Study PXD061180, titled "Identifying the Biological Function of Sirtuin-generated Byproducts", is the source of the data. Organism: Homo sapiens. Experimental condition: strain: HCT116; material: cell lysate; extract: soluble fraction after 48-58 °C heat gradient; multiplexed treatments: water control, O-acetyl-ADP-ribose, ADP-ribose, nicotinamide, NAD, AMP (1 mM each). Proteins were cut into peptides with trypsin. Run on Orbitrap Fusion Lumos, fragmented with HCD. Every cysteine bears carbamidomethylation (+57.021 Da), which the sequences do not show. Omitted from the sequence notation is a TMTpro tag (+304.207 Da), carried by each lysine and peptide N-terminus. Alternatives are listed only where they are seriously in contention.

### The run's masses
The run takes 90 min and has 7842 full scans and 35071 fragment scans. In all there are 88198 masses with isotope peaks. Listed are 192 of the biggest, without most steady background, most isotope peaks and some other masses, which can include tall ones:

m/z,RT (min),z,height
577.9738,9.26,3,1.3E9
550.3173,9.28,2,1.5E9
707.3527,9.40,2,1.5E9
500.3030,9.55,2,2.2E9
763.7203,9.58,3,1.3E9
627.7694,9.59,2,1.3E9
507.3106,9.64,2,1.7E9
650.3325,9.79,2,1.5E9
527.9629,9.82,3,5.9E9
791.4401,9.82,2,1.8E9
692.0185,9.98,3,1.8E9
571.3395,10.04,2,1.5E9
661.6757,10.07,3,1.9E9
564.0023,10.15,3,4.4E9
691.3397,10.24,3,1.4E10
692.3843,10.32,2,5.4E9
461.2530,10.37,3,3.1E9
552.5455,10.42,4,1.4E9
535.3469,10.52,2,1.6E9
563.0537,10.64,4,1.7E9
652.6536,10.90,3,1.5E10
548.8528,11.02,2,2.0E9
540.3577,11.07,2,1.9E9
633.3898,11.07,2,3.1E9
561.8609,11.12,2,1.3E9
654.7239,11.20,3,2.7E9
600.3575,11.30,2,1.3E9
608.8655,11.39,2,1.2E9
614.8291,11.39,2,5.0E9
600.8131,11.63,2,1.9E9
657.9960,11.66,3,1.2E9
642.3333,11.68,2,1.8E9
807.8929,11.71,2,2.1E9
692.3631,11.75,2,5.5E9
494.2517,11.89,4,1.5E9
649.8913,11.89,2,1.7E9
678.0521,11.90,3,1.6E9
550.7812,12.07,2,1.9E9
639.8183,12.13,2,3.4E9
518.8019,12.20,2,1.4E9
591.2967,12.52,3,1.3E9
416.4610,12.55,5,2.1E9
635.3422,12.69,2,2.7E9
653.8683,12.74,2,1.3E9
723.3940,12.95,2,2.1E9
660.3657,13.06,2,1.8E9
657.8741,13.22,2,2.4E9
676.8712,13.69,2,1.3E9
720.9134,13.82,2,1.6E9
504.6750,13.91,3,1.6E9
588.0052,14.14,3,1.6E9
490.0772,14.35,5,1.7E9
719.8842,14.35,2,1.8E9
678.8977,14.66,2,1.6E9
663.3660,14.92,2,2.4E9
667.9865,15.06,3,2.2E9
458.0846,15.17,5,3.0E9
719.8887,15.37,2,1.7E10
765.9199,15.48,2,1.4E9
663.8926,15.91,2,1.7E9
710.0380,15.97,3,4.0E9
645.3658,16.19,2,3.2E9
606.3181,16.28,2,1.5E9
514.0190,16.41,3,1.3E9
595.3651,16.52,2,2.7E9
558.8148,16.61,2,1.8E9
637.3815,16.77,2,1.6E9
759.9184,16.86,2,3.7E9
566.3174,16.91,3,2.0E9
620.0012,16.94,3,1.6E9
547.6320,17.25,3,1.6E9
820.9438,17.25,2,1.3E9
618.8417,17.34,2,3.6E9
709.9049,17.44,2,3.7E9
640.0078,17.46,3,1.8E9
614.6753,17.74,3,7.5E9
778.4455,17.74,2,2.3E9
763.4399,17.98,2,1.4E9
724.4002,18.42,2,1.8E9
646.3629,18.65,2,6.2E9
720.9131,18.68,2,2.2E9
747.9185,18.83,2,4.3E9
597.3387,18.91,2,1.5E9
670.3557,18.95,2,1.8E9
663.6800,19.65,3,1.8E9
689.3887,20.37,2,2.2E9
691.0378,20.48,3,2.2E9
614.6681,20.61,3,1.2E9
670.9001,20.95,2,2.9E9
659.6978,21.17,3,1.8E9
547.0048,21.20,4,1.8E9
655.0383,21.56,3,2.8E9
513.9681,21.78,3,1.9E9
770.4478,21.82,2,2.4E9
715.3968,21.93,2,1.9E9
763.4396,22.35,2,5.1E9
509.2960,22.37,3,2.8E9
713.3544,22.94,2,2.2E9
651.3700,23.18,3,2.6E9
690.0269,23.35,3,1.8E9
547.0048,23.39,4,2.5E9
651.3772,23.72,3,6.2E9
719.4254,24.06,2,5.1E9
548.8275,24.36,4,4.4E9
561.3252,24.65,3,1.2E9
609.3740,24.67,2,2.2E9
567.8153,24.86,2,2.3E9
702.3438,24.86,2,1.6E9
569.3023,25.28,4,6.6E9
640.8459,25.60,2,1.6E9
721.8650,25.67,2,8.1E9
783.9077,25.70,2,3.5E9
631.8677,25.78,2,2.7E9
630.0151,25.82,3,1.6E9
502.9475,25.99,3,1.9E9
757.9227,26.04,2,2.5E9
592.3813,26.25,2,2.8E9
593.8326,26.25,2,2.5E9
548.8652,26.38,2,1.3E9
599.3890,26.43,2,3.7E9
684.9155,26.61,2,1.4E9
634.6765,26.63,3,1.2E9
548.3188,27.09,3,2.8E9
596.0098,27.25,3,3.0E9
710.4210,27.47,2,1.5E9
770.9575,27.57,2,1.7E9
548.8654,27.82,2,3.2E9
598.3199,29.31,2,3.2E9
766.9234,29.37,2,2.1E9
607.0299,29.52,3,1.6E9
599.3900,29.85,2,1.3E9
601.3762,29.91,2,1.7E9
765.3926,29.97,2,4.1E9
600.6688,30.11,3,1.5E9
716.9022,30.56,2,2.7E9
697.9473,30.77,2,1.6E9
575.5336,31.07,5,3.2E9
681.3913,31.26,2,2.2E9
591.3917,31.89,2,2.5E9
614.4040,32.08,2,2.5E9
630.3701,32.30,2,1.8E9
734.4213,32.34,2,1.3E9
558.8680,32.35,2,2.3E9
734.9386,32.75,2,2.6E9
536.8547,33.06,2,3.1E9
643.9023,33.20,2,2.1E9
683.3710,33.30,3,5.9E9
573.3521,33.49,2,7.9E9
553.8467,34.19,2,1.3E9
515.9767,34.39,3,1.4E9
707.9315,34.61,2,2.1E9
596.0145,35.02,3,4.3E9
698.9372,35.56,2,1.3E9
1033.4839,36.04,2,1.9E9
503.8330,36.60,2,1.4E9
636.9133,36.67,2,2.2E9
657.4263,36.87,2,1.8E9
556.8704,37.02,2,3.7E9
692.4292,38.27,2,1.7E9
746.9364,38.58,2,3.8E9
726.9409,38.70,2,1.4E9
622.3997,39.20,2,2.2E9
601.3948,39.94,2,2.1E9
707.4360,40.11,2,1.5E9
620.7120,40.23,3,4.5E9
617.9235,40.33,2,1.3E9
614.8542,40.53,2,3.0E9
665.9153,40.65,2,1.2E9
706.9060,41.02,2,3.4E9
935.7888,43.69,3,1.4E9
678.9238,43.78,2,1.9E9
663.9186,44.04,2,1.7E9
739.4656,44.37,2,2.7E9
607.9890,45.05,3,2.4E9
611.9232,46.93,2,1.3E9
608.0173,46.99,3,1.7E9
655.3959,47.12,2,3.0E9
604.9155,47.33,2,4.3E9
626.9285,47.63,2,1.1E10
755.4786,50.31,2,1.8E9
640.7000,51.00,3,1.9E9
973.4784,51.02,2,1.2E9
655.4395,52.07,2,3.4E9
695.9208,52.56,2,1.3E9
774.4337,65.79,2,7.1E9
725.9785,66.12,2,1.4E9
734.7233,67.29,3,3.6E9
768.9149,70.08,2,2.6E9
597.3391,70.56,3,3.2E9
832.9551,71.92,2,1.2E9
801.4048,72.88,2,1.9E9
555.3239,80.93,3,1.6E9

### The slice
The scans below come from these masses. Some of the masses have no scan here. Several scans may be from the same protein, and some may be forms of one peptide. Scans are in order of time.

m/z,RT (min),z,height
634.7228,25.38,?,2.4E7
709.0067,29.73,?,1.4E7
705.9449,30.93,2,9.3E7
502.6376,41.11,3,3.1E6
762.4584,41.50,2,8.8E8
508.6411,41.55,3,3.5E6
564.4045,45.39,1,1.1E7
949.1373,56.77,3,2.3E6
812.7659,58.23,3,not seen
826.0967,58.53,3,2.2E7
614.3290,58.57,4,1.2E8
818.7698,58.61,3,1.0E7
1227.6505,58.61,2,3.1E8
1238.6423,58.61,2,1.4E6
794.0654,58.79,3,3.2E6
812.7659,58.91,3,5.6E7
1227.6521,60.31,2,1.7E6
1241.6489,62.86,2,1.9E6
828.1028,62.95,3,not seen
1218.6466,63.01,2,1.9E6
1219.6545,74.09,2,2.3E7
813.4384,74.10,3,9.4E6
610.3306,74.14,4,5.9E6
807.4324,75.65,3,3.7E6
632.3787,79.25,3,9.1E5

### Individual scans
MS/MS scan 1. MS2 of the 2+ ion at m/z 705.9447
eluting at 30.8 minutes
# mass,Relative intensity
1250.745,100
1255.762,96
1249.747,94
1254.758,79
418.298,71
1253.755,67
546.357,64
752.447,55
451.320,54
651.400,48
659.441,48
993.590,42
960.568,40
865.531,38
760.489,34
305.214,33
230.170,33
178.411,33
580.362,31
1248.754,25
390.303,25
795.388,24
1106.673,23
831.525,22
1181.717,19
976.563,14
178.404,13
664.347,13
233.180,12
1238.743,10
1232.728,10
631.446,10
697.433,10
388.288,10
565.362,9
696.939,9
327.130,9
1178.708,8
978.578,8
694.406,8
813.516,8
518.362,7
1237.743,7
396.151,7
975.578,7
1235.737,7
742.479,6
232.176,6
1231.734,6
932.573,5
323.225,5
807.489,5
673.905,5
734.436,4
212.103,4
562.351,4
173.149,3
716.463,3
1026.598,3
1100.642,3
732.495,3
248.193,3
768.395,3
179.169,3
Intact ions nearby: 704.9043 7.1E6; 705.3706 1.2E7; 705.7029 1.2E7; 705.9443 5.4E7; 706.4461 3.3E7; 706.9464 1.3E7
Proposed peptide: LQLTAEK
How sure: very strong
Assignments:
451.320 y1
580.362 y2
651.400 y3
752.447 y4
865.531 y5
993.590 y6
418.298 b1
546.357 b2
659.441 b3
760.489 b4
831.525 b5
960.568 b6
562.351 y2-18
734.436 y4-18
975.578 y6-18
976.563 y6-17
742.479 b4-18
813.516 b5-18
390.303 a1
518.362 a2
631.446 a3
732.495 a4
932.573 a6
696.939 p-18^2
697.433 p-17^2
305.214 whole tag

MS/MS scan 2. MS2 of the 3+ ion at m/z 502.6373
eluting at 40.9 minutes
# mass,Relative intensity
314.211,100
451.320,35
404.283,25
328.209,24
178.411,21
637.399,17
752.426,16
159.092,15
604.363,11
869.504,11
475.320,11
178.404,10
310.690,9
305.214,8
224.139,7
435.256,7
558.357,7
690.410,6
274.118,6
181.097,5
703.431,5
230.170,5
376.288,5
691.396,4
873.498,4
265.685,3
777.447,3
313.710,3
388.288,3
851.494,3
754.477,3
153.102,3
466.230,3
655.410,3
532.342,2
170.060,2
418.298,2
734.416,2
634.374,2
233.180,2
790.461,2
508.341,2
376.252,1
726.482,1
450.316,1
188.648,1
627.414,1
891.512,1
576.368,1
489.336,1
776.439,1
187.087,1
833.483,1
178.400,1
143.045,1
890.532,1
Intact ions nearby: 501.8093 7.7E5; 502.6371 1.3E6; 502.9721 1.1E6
Proposed peptide: VAT[Dehydrated]PVDWK
How sure: moderate
Assignments:
451.320 y1
637.399 y2
752.426 y3
851.494 y4
404.283 b1
475.320 b2
558.357 b3
655.410 b4
754.477 b5
869.504 b6
310.690 y2-17^2
734.416 y3-18
833.483 y4-18
376.288 a1
627.414 a4
726.482 a5
159.092 imm(W)
305.214 whole tag

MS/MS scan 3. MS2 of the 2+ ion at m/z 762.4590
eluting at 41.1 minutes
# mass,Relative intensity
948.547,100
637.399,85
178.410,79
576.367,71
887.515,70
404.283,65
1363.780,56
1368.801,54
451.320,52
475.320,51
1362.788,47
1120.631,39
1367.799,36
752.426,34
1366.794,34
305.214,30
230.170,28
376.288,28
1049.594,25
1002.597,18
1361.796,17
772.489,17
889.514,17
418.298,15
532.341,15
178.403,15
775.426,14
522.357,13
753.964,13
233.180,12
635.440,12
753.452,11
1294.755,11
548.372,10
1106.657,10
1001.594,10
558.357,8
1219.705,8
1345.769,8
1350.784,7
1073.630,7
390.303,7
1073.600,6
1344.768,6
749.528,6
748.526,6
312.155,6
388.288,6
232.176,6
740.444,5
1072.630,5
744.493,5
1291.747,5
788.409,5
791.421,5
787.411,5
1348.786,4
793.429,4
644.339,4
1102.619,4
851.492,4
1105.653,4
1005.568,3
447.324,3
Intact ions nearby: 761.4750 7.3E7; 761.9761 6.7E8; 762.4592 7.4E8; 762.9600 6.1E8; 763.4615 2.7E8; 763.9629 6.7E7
Proposed peptide: VATPVDWK
How sure: very strong
Assignments:
451.320 y1
637.399 y2
752.426 y3
851.492 y4
948.547 y5
1049.594 y6
1120.631 y7
404.283 b1
475.320 b2
576.367 b3
772.489 b5
887.515 b6
1073.600 b7
1102.619 y7-18
558.357 b3-18
376.288 a1
447.324 a2
548.372 a3
744.493 a5
753.452 p-18^2
312.155 PVD internal
305.214 whole tag

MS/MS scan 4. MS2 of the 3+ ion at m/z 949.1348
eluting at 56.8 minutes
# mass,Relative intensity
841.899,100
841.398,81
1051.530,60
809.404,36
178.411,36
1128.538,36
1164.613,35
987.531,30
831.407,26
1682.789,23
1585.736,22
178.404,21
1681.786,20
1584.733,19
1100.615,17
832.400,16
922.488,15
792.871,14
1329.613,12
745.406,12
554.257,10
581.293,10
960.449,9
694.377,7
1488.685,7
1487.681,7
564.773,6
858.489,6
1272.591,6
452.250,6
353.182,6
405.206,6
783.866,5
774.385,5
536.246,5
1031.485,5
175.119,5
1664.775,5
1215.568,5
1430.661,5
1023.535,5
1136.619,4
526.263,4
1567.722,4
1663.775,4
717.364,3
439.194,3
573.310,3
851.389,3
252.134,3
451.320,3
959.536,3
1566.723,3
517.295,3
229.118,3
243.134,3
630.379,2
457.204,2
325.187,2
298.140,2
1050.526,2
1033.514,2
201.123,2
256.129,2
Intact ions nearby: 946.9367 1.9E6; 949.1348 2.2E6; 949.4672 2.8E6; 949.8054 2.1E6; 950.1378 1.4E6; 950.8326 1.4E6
Proposed peptide: M[Oxidation]ELDLELPPGTGGSPAEGGGSGGGGGLR
How sure: very strong
Assignments:
175.119 y1
573.310 y7
717.364 y9
774.385 y10
831.407 y11
960.449 y12
1031.485 y13
1128.538 y14
564.773 y14^2
1215.568 y15
1272.591 y16
1329.613 y17
1430.661 y18
1487.681 y19
1584.733 y20
792.871 y20^2
1681.786 y21
841.398 y21^2
452.250 b1
581.293 b2
694.377 b3
809.404 b4
922.488 b5
1051.530 b6
1164.613 b7
1566.723 y20-18
1567.722 y20-17
783.866 y20-18^2
1663.775 y21-18
1664.775 y21-17
832.400 y21-18^2
517.295 b2-64
630.379 b3-64
745.406 b4-64
858.489 b5-64
987.531 b6-64
1033.514 b6-18
1100.615 b7-64
1023.535 a6
1136.619 a7
201.123 LD-28 internal
229.118 LD internal
243.134 EL internal
252.134 PPG internal
256.129 PGT internal
298.140 PAE internal
353.182 PPGT internal
457.204 PGTGGS internal
841.899 y21^2+i
1488.685 y19+i
1585.736 y20+i
1682.789 y21+i

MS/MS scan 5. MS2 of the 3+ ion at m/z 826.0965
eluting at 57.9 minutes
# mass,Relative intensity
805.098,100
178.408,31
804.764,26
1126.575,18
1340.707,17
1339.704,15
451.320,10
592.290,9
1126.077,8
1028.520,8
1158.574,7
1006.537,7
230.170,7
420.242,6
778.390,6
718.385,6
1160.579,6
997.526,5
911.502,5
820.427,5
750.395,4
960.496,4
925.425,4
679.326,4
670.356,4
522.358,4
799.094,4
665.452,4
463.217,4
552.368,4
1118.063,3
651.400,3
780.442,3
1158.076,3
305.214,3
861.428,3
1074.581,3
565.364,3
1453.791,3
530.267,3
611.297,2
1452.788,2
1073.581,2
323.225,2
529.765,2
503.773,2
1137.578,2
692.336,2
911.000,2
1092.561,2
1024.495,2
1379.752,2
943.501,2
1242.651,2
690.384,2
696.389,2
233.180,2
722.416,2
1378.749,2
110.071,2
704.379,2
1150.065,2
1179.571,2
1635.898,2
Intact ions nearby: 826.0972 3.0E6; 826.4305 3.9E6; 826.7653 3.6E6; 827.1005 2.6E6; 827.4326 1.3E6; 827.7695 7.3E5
Proposed peptide: DGDSVM[Oxidation]VLPTIPEEEAK, carrying a sodium ion in place of a proton (+21.982 Da) at an undetermined site
How sure: strong
Assignments:
451.320 y1
522.358 y2
651.400 y3
780.442 y4
1028.520 y6
1242.651 y8
1339.704 y9
670.356 y9^2
1452.788 y10
420.242 b1
592.290 b3
679.326 b4
778.390 b5
925.425 b6
1024.495 b7
1137.578 b8
718.385 y10-17^2
861.428 b6-64
960.496 b7-64
1073.581 b8-64
750.395 a5
804.764 p-64^3
820.427 p-17^3
463.217 TIPE[Cation:Na] internal
305.214 whole tag
1074.581 b8-64+i
1340.707 y9+i
1453.791 y10+i

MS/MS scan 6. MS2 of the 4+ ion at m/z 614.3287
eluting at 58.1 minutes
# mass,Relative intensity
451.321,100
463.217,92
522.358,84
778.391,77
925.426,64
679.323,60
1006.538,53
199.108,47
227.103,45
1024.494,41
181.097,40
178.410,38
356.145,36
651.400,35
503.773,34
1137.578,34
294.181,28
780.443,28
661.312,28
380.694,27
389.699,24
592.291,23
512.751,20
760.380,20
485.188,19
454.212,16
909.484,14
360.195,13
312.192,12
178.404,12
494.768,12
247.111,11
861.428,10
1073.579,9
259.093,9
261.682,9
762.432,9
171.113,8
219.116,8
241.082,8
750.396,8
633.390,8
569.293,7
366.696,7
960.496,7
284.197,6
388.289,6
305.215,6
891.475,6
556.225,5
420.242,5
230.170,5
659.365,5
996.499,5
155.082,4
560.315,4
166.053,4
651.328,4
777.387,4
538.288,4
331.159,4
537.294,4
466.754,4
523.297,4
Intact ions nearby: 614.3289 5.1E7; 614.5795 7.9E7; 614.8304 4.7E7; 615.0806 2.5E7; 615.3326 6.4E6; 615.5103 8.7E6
Relative to scan 5, this peptide measures about 21.98 Da lighter. Shared peaks include scan 5's b5, b6, b7, b8, y1, y2, y3 and y4. Shifted by that mass, divided by the ion's charge: that scan's y6 to 1006.538, y9^2 to 659.365.
Proposed peptide: DGDSVM[Oxidation]VLPTIPEEEAK
How sure: very strong
Assignments:
451.321 y1
522.358 y2
261.682 y2^2
651.400 y3
780.443 y4
909.484 y5
1006.538 y6
503.773 y6^2
560.315 y7^2
659.365 y9^2
420.242 b1
592.291 b3
679.323 b4
778.391 b5
925.426 b6
1024.494 b7
1137.578 b8
633.390 y3-18
762.432 y4-18
891.475 y5-18
494.768 y6-18^2
661.312 b4-18
760.380 b5-18
861.428 b6-64
960.496 b7-64
1073.579 b8-64
651.328 a4
750.396 a5
996.499 a7
171.113 PT-28 internal
181.097 PT-18 internal
199.108 PT internal
219.116 VM[Oxidation]-28 internal
227.103 PE internal
241.082 EE-18 internal
247.111 VM[Oxidation] internal
259.093 EE internal
294.181 LPT-18 internal
312.192 LPT internal
356.145 PEE internal
360.195 M[Oxidation]VL internal
485.188 PEEE internal
538.288 PTIPE internal
556.225 PEEEA internal
305.215 whole tag

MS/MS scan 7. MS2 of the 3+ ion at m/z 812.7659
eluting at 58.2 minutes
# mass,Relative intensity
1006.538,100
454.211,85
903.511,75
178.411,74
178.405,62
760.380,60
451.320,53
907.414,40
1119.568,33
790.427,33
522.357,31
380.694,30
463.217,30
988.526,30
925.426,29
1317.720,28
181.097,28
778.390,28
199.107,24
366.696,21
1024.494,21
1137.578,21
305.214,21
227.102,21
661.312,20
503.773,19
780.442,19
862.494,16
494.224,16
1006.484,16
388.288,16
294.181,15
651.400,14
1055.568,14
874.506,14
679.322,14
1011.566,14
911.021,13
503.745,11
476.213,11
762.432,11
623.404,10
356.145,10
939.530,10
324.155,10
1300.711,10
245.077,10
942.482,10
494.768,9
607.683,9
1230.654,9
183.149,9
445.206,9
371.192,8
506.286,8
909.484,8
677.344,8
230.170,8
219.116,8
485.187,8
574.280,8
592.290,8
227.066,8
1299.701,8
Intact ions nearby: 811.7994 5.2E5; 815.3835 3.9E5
Proposed peptide: none found

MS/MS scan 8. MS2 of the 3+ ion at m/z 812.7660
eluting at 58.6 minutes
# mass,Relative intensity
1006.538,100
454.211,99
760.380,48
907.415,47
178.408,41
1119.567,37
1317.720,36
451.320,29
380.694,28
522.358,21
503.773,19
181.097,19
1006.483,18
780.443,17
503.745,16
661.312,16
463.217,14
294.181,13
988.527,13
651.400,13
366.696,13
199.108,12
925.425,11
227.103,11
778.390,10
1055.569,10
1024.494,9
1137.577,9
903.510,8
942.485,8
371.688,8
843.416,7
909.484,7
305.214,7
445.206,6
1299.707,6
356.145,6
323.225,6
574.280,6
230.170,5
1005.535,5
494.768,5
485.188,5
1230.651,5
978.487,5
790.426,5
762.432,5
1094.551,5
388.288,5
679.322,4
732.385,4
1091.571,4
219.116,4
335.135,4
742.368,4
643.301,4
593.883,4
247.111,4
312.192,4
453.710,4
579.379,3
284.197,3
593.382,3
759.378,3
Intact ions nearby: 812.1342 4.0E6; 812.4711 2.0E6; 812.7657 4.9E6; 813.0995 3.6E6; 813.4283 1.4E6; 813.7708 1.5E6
Proposed peptide: unknown

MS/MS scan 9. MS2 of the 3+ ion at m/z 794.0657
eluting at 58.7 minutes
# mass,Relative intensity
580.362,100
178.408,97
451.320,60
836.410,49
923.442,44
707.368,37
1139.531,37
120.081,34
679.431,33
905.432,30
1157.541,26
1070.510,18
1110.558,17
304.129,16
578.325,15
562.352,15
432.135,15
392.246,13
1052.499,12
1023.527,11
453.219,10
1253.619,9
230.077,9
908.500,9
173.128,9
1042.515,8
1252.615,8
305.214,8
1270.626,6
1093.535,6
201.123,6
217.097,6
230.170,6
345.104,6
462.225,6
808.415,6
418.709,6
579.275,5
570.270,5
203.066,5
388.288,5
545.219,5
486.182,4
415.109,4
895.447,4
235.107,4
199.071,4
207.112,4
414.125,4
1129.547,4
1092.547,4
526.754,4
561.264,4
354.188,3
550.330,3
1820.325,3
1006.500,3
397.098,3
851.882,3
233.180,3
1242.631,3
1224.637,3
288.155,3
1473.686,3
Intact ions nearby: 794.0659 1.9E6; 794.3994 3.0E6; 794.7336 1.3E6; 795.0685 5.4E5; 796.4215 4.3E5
Proposed peptide: SWEESFSLSDNDVEK
How sure: very strong
Assignments:
451.320 y1
580.362 y2
679.431 y3
908.500 y5
1023.527 y6
1110.558 y7
392.246 b1
578.325 b2
707.368 b3
836.410 b4
923.442 b5
1070.510 b6
1157.541 b7
1270.626 b8
562.352 y2-18
1006.500 y6-17
1092.547 y7-18
1093.535 y7-17
905.432 b5-18
1052.499 b6-18
1139.531 b7-18
1252.615 b8-18
550.330 a2
808.415 a4
895.447 a5
1042.515 a6
1129.547 a7
1242.631 a8
173.128 SL-28 internal
201.123 SL internal
203.066 SD internal
207.112 SF-28 internal
217.097 SF-18 internal
230.077 DN internal
235.107 SF internal
288.155 SLS internal
345.104 DND internal
432.135 SDND internal
120.081 imm(F)
305.214 whole tag
1253.619 b8-18+i

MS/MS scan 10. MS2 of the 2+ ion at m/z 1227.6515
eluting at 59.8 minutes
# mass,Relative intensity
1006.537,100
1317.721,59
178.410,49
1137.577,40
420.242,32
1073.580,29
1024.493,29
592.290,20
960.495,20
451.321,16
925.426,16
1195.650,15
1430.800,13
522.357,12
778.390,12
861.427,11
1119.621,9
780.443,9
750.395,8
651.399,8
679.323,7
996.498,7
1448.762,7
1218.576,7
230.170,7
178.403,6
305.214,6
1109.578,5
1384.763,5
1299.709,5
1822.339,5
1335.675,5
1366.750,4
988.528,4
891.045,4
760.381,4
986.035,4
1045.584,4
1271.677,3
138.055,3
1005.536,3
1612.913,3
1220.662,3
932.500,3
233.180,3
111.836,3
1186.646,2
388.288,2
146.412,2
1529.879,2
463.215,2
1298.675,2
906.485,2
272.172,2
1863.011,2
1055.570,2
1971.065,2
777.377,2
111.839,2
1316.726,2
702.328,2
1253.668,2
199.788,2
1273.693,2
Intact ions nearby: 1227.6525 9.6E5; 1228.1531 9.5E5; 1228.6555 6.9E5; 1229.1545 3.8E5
The same neutral mass as scan 6, at another charge, but 2 min later. Recurring here: scan 6's b6, b7, b8, y1, y2, y3, y4 and y6.
Proposed peptide: DGDSVM[Oxidation]VLPTIPEEEAK
How sure: very strong
Assignments:
451.321 y1
522.357 y2
651.399 y3
780.443 y4
1006.537 y6
1119.621 y7
1220.662 y8
1317.721 y9
1430.800 y10
1529.879 y11
1863.011 y14
420.242 b1
592.290 b3
679.323 b4
778.390 b5
925.426 b6
1024.493 b7
1137.577 b8
1335.675 b10
1448.762 b11
988.528 y6-18
1299.709 y9-18
1612.913 y12-64
1971.065 y16-64
760.381 b5-18
861.427 b6-64
960.495 b7-64
1073.580 b8-64
1271.677 b10-64
1384.763 b11-64
750.395 a5
996.498 a7
1109.578 a8
1195.650 p-64^2
305.214 whole tag

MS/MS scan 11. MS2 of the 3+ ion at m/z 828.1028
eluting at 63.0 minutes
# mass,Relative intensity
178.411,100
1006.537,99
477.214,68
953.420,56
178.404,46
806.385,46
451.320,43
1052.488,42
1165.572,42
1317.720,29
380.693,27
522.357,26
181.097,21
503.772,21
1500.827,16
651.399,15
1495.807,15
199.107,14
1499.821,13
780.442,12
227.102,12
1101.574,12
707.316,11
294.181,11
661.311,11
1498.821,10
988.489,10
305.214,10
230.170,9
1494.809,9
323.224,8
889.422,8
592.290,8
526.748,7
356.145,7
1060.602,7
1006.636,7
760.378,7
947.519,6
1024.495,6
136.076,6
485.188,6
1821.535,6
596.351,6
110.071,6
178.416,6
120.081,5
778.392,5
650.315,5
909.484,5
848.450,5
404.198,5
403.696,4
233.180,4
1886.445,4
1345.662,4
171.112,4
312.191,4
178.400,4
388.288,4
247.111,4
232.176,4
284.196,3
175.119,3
Relative to scan 10, this peptide measures about 28.00 Da heavier. The peaks in common include that scan's b3, y1, y2, y3, y4, y6 and y9. Shifted by that mass: scan 10's b4 to 707.316, b5 to 806.385, b6 to 953.420, b7 to 1052.488, b8 to 1165.572.
Proposed peptide: DGDS[Formyl]VM[Oxidation]VLPTIPEEEAK
How sure: strong
Assignments:
451.320 y1
522.357 y2
651.399 y3
780.442 y4
909.484 y5
1006.537 y6
503.772 y6^2
1317.720 y9
592.290 b3
707.316 b4
806.385 b5
953.420 b6
1052.488 b7
1165.572 b8
889.422 b6-64
988.489 b7-64
1101.574 b8-64
1345.662 b10-18
778.392 a5
1024.495 a7
171.112 PT-28 internal
181.097 PT-18 internal
199.107 PT internal
227.102 PE internal
247.111 VM[Oxidation] internal
294.181 LPT-18 internal
312.191 LPT internal
356.145 PEE internal
485.188 PEEE internal
305.214 whole tag

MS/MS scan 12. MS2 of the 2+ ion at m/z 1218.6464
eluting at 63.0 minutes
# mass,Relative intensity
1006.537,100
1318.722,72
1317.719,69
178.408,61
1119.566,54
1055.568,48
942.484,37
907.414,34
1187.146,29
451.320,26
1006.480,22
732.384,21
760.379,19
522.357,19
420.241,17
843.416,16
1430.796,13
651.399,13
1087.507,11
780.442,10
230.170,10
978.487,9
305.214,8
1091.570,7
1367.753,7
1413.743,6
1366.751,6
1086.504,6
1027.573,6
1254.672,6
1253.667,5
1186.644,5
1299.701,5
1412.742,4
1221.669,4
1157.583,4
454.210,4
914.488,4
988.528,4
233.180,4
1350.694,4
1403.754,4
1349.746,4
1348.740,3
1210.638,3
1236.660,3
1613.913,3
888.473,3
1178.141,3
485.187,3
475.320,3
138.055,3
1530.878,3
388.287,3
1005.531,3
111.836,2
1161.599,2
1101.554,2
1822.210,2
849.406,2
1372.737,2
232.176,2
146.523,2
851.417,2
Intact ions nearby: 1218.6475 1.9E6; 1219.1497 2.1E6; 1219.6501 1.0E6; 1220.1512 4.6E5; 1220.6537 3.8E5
Against scan 6, the neutral mass is about 18.01 Da lighter. Recurring here: that scan's b1, y1, y2, y3, y4 and y6. Shifted by that mass: scan 6's b5 to 760.379, b6 to 907.414, b7 to 1006.480, b8 to 1119.566.
Proposed peptide: DGD[Dehydrated]SVM[Oxidation]VLPTIPEEEAK
How sure: weak
Close rivals: DGDS[Dehydrated]VM[Oxidation]VLPTIPEEEAK (very weak)
Too few site-determining ions to place the modification firmly.
Assignments for the first candidate:
451.320 y1
522.357 y2
651.399 y3
780.442 y4
1006.537 y6
1317.719 y9
1430.796 y10
420.241 b1
760.379 b5
907.414 b6
1006.480 b7
1119.566 b8
988.528 y6-18
1299.701 y9-18
843.416 b6-64
942.484 b7-64
1055.568 b8-64
1101.554 b8-18
1253.667 b10-64
1366.751 b11-64
1412.742 b11-18
732.384 a5
978.487 a7
1091.570 a8
1186.644 p-64^2
485.187 PEEE internal
305.214 whole tag
1254.672 b10-64+i
1318.722 y9+i
1367.753 b11-64+i
1413.743 b11-18+i

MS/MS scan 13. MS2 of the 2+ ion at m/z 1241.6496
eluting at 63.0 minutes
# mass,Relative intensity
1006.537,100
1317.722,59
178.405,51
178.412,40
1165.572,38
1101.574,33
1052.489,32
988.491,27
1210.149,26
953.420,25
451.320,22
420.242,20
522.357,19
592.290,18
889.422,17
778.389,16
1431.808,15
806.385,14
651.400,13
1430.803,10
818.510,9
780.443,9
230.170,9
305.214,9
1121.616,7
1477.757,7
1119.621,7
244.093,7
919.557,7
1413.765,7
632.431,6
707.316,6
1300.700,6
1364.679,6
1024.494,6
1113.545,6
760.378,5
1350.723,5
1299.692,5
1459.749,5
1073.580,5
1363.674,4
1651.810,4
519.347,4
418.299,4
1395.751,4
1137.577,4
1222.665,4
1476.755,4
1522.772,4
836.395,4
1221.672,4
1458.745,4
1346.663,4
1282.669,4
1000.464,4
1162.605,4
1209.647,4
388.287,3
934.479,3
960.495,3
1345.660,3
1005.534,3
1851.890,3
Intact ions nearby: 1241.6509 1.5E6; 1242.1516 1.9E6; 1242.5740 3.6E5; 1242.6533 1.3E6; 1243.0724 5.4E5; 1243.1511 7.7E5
Same neutral mass as scan 11, in a different charge state and at about the same time. The peaks in common include that scan's b7, b8, y1, y2, y3, y4, y6 and y9.
Proposed peptide: DGDS[Formyl]VM[Oxidation]VLPTIPEEEAK
How sure: strong
Assignments:
451.320 y1
522.357 y2
651.400 y3
780.443 y4
1006.537 y6
1119.621 y7
1317.722 y9
1430.803 y10
420.242 b1
592.290 b3
707.316 b4
806.385 b5
953.420 b6
1052.489 b7
1165.572 b8
1363.674 b10
1476.755 b11
1300.700 y9-17
889.422 b6-64
988.491 b7-64
1101.574 b8-64
1345.660 b10-18
1458.745 b11-18
778.389 a5
1024.494 a7
1137.577 a8
1209.647 p-64^2
305.214 whole tag
1346.663 b10-18+i
1364.679 b10+i
1431.808 y10+i
1459.749 b11-18+i

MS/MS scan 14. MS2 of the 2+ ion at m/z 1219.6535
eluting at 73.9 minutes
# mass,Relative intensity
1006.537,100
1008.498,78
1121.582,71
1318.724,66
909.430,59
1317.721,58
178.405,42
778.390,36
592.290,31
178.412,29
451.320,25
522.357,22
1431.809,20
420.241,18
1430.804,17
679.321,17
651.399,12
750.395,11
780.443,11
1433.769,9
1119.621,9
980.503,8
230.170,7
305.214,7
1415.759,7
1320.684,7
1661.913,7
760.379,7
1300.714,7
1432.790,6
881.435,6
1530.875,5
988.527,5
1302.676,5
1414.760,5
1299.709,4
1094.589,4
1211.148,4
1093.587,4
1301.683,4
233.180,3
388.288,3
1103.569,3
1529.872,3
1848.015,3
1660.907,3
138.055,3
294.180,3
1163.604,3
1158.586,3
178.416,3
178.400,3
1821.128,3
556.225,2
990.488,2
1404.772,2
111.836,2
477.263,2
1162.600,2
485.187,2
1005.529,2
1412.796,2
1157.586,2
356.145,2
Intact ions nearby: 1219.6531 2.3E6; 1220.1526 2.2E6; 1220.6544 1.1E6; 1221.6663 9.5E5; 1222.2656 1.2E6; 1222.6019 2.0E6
Compared with scan 6, this peptide measures about 15.99 Da lighter. Shared peaks include that scan's b3, b4, b5, y1, y2, y3, y4 and y6. Moved by the same mass: that scan's b6 to 909.430, b7 to 1008.498, b8 to 1121.582.
Proposed peptide: DGDSVMVLPTIPEEEAK
How sure: very strong
Assignments:
451.320 y1
522.357 y2
651.399 y3
780.443 y4
1006.537 y6
1119.621 y7
1317.721 y9
1430.804 y10
1529.872 y11
1660.907 y12
420.241 b1
477.263 b2
592.290 b3
679.321 b4
778.390 b5
909.430 b6
1008.498 b7
1121.582 b8
988.527 y6-18
1299.709 y9-18
1412.796 y10-18
760.379 b5-18
990.488 b7-18
1103.569 b8-18
1301.683 b10-18
1414.760 b11-18
750.395 a5
881.435 a6
980.503 a7
1093.587 a8
1211.148 p-17^2
356.145 PEE internal
485.187 PEEE internal
556.225 PEEEA internal
305.214 whole tag
1094.589 a8+i
1300.714 y9-18+i
1302.676 b10-18+i
1318.724 y9+i
1415.759 b11-18+i
1431.809 y10+i
1530.875 y11+i

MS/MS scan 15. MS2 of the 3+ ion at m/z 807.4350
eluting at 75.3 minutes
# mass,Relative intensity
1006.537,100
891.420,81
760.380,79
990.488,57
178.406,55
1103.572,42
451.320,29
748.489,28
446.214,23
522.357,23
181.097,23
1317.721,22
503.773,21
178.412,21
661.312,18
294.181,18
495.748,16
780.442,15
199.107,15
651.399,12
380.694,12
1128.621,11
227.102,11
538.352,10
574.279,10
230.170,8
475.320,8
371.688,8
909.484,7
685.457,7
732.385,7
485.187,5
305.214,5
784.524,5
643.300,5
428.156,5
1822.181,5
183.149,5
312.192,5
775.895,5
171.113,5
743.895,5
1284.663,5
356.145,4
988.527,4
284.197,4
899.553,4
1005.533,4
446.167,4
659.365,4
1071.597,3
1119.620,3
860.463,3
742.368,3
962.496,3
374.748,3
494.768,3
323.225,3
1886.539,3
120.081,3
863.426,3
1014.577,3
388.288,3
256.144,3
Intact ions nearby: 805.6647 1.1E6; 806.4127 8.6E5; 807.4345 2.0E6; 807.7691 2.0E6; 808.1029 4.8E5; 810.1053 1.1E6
Proposed peptide: DGD[Dehydrated]SVMVLPTIPEEEAK
How sure: weak
Close rivals: D[Dehydrated]GDSVMVLPTIPEEEAK (weak)
Too few site-determining ions to place the modification firmly.
Assignments for the first candidate:
451.320 y1
522.357 y2
651.399 y3
780.442 y4
909.484 y5
1006.537 y6
503.773 y6^2
1119.620 y7
1317.721 y9
659.365 y9^2
574.279 b3
661.312 b4
760.380 b5
891.420 b6
990.488 b7
1103.572 b8
988.527 y6-18
494.768 y6-18^2
643.300 b4-18
742.368 b5-18
732.385 a5
863.426 a6
962.496 a7
171.113 PT-28 internal
181.097 PT-18 internal
199.107 PT internal
227.102 PE internal
294.181 LPT-18 internal
312.192 LPT internal
356.145 PEE internal
485.187 PEEE internal
305.214 whole tag

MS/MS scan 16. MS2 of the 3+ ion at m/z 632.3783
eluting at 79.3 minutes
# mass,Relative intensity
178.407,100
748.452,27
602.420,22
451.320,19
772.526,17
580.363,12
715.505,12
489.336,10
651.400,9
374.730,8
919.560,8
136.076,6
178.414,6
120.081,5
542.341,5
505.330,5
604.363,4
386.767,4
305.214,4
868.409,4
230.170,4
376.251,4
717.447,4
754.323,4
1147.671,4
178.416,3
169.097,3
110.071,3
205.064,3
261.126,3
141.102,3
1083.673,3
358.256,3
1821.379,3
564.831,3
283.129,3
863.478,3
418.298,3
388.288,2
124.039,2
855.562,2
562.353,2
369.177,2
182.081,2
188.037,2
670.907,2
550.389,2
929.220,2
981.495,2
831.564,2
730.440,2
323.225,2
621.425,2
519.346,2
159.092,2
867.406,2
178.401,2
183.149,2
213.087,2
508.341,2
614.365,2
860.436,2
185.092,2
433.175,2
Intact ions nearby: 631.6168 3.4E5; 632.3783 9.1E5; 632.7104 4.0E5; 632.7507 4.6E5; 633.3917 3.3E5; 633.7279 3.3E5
Proposed peptide: AILLGM[Oxidation]LDPAEK
How sure: very strong
Assignments:
451.320 y1
580.363 y2
651.400 y3
748.452 y4
374.730 y4^2
863.478 y5
376.251 b1
489.336 b2
602.420 b3
715.505 b4
772.526 b5
919.560 b6
1147.671 b8
562.353 y2-18
730.440 y4-18
855.562 b6-64
1083.673 b8-64
433.175 GM[Oxidation]LD internal
305.214 whole tag

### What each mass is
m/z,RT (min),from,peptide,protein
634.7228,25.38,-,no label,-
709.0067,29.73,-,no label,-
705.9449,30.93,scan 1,LQLTAEK,PRDX6
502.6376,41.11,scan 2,VAT[Dehydrated]PVDWK (uncertain),"PRDX6, if the peptide is right"
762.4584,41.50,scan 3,VATPVDWK,PRDX6
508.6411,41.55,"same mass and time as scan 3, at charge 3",VATPVDWK,PRDX6
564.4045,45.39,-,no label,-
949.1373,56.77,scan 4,M[Oxidation]ELDLELPPGTGGSPAEGGGSGGGGGLR,PABIR1
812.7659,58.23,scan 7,no label,-
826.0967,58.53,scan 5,"DGDSVM[Oxidation]VLPTIPEEEAK and a sodium ion in place of a proton (+21.982 Da), position not fixed by the fragments",PRDX6
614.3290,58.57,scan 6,DGDSVM[Oxidation]VLPTIPEEEAK,PRDX6
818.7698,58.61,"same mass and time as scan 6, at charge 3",DGDSVM[Oxidation]VLPTIPEEEAK,PRDX6
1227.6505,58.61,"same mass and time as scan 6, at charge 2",DGDSVM[Oxidation]VLPTIPEEEAK,PRDX6
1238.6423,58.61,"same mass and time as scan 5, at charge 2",DGDSVM[Oxidation]VLPTIPEEEAK + a sodium ion in place of a proton (+21.982 Da) (site open),PRDX6
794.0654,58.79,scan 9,SWEESFSLSDNDVEK,PABIR1
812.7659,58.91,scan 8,no label,-
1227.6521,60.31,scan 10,DGDSVM[Oxidation]VLPTIPEEEAK,PRDX6
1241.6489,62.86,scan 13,DGDS[Formyl]VM[Oxidation]VLPTIPEEEAK,PRDX6
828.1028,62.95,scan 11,DGDS[Formyl]VM[Oxidation]VLPTIPEEEAK,PRDX6
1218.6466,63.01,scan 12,DGD[Dehydrated]SVM[Oxidation]VLPTIPEEEAK (site uncertain),PRDX6
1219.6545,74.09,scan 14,DGDSVMVLPTIPEEEAK,PRDX6
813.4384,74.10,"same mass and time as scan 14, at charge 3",DGDSVMVLPTIPEEEAK,PRDX6
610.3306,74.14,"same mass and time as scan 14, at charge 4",DGDSVMVLPTIPEEEAK,PRDX6
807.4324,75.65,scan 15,DGD[Dehydrated]SVMVLPTIPEEEAK (site uncertain),PRDX6
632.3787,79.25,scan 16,AILLGM[Oxidation]LDPAEK,PRDX6

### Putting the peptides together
- Scans 1, 3, 5, 6, 10, 11, 12, 13, 14, 15 and 16: 4 peptides of Peroxiredoxin-6 (PRDX6, P30041). These scans cover residues 111-122, 167-173 and 175-199 of its 224 residues. Scan 2 may belong here too.
- Scans 4 and 9: 2 peptides of PPP2R1A-PPP2R2A-interacting phosphatase regulator 1 (PABIR1, Q96E09). These scans cover residues 6-33 and 116-130 of its 287 residues.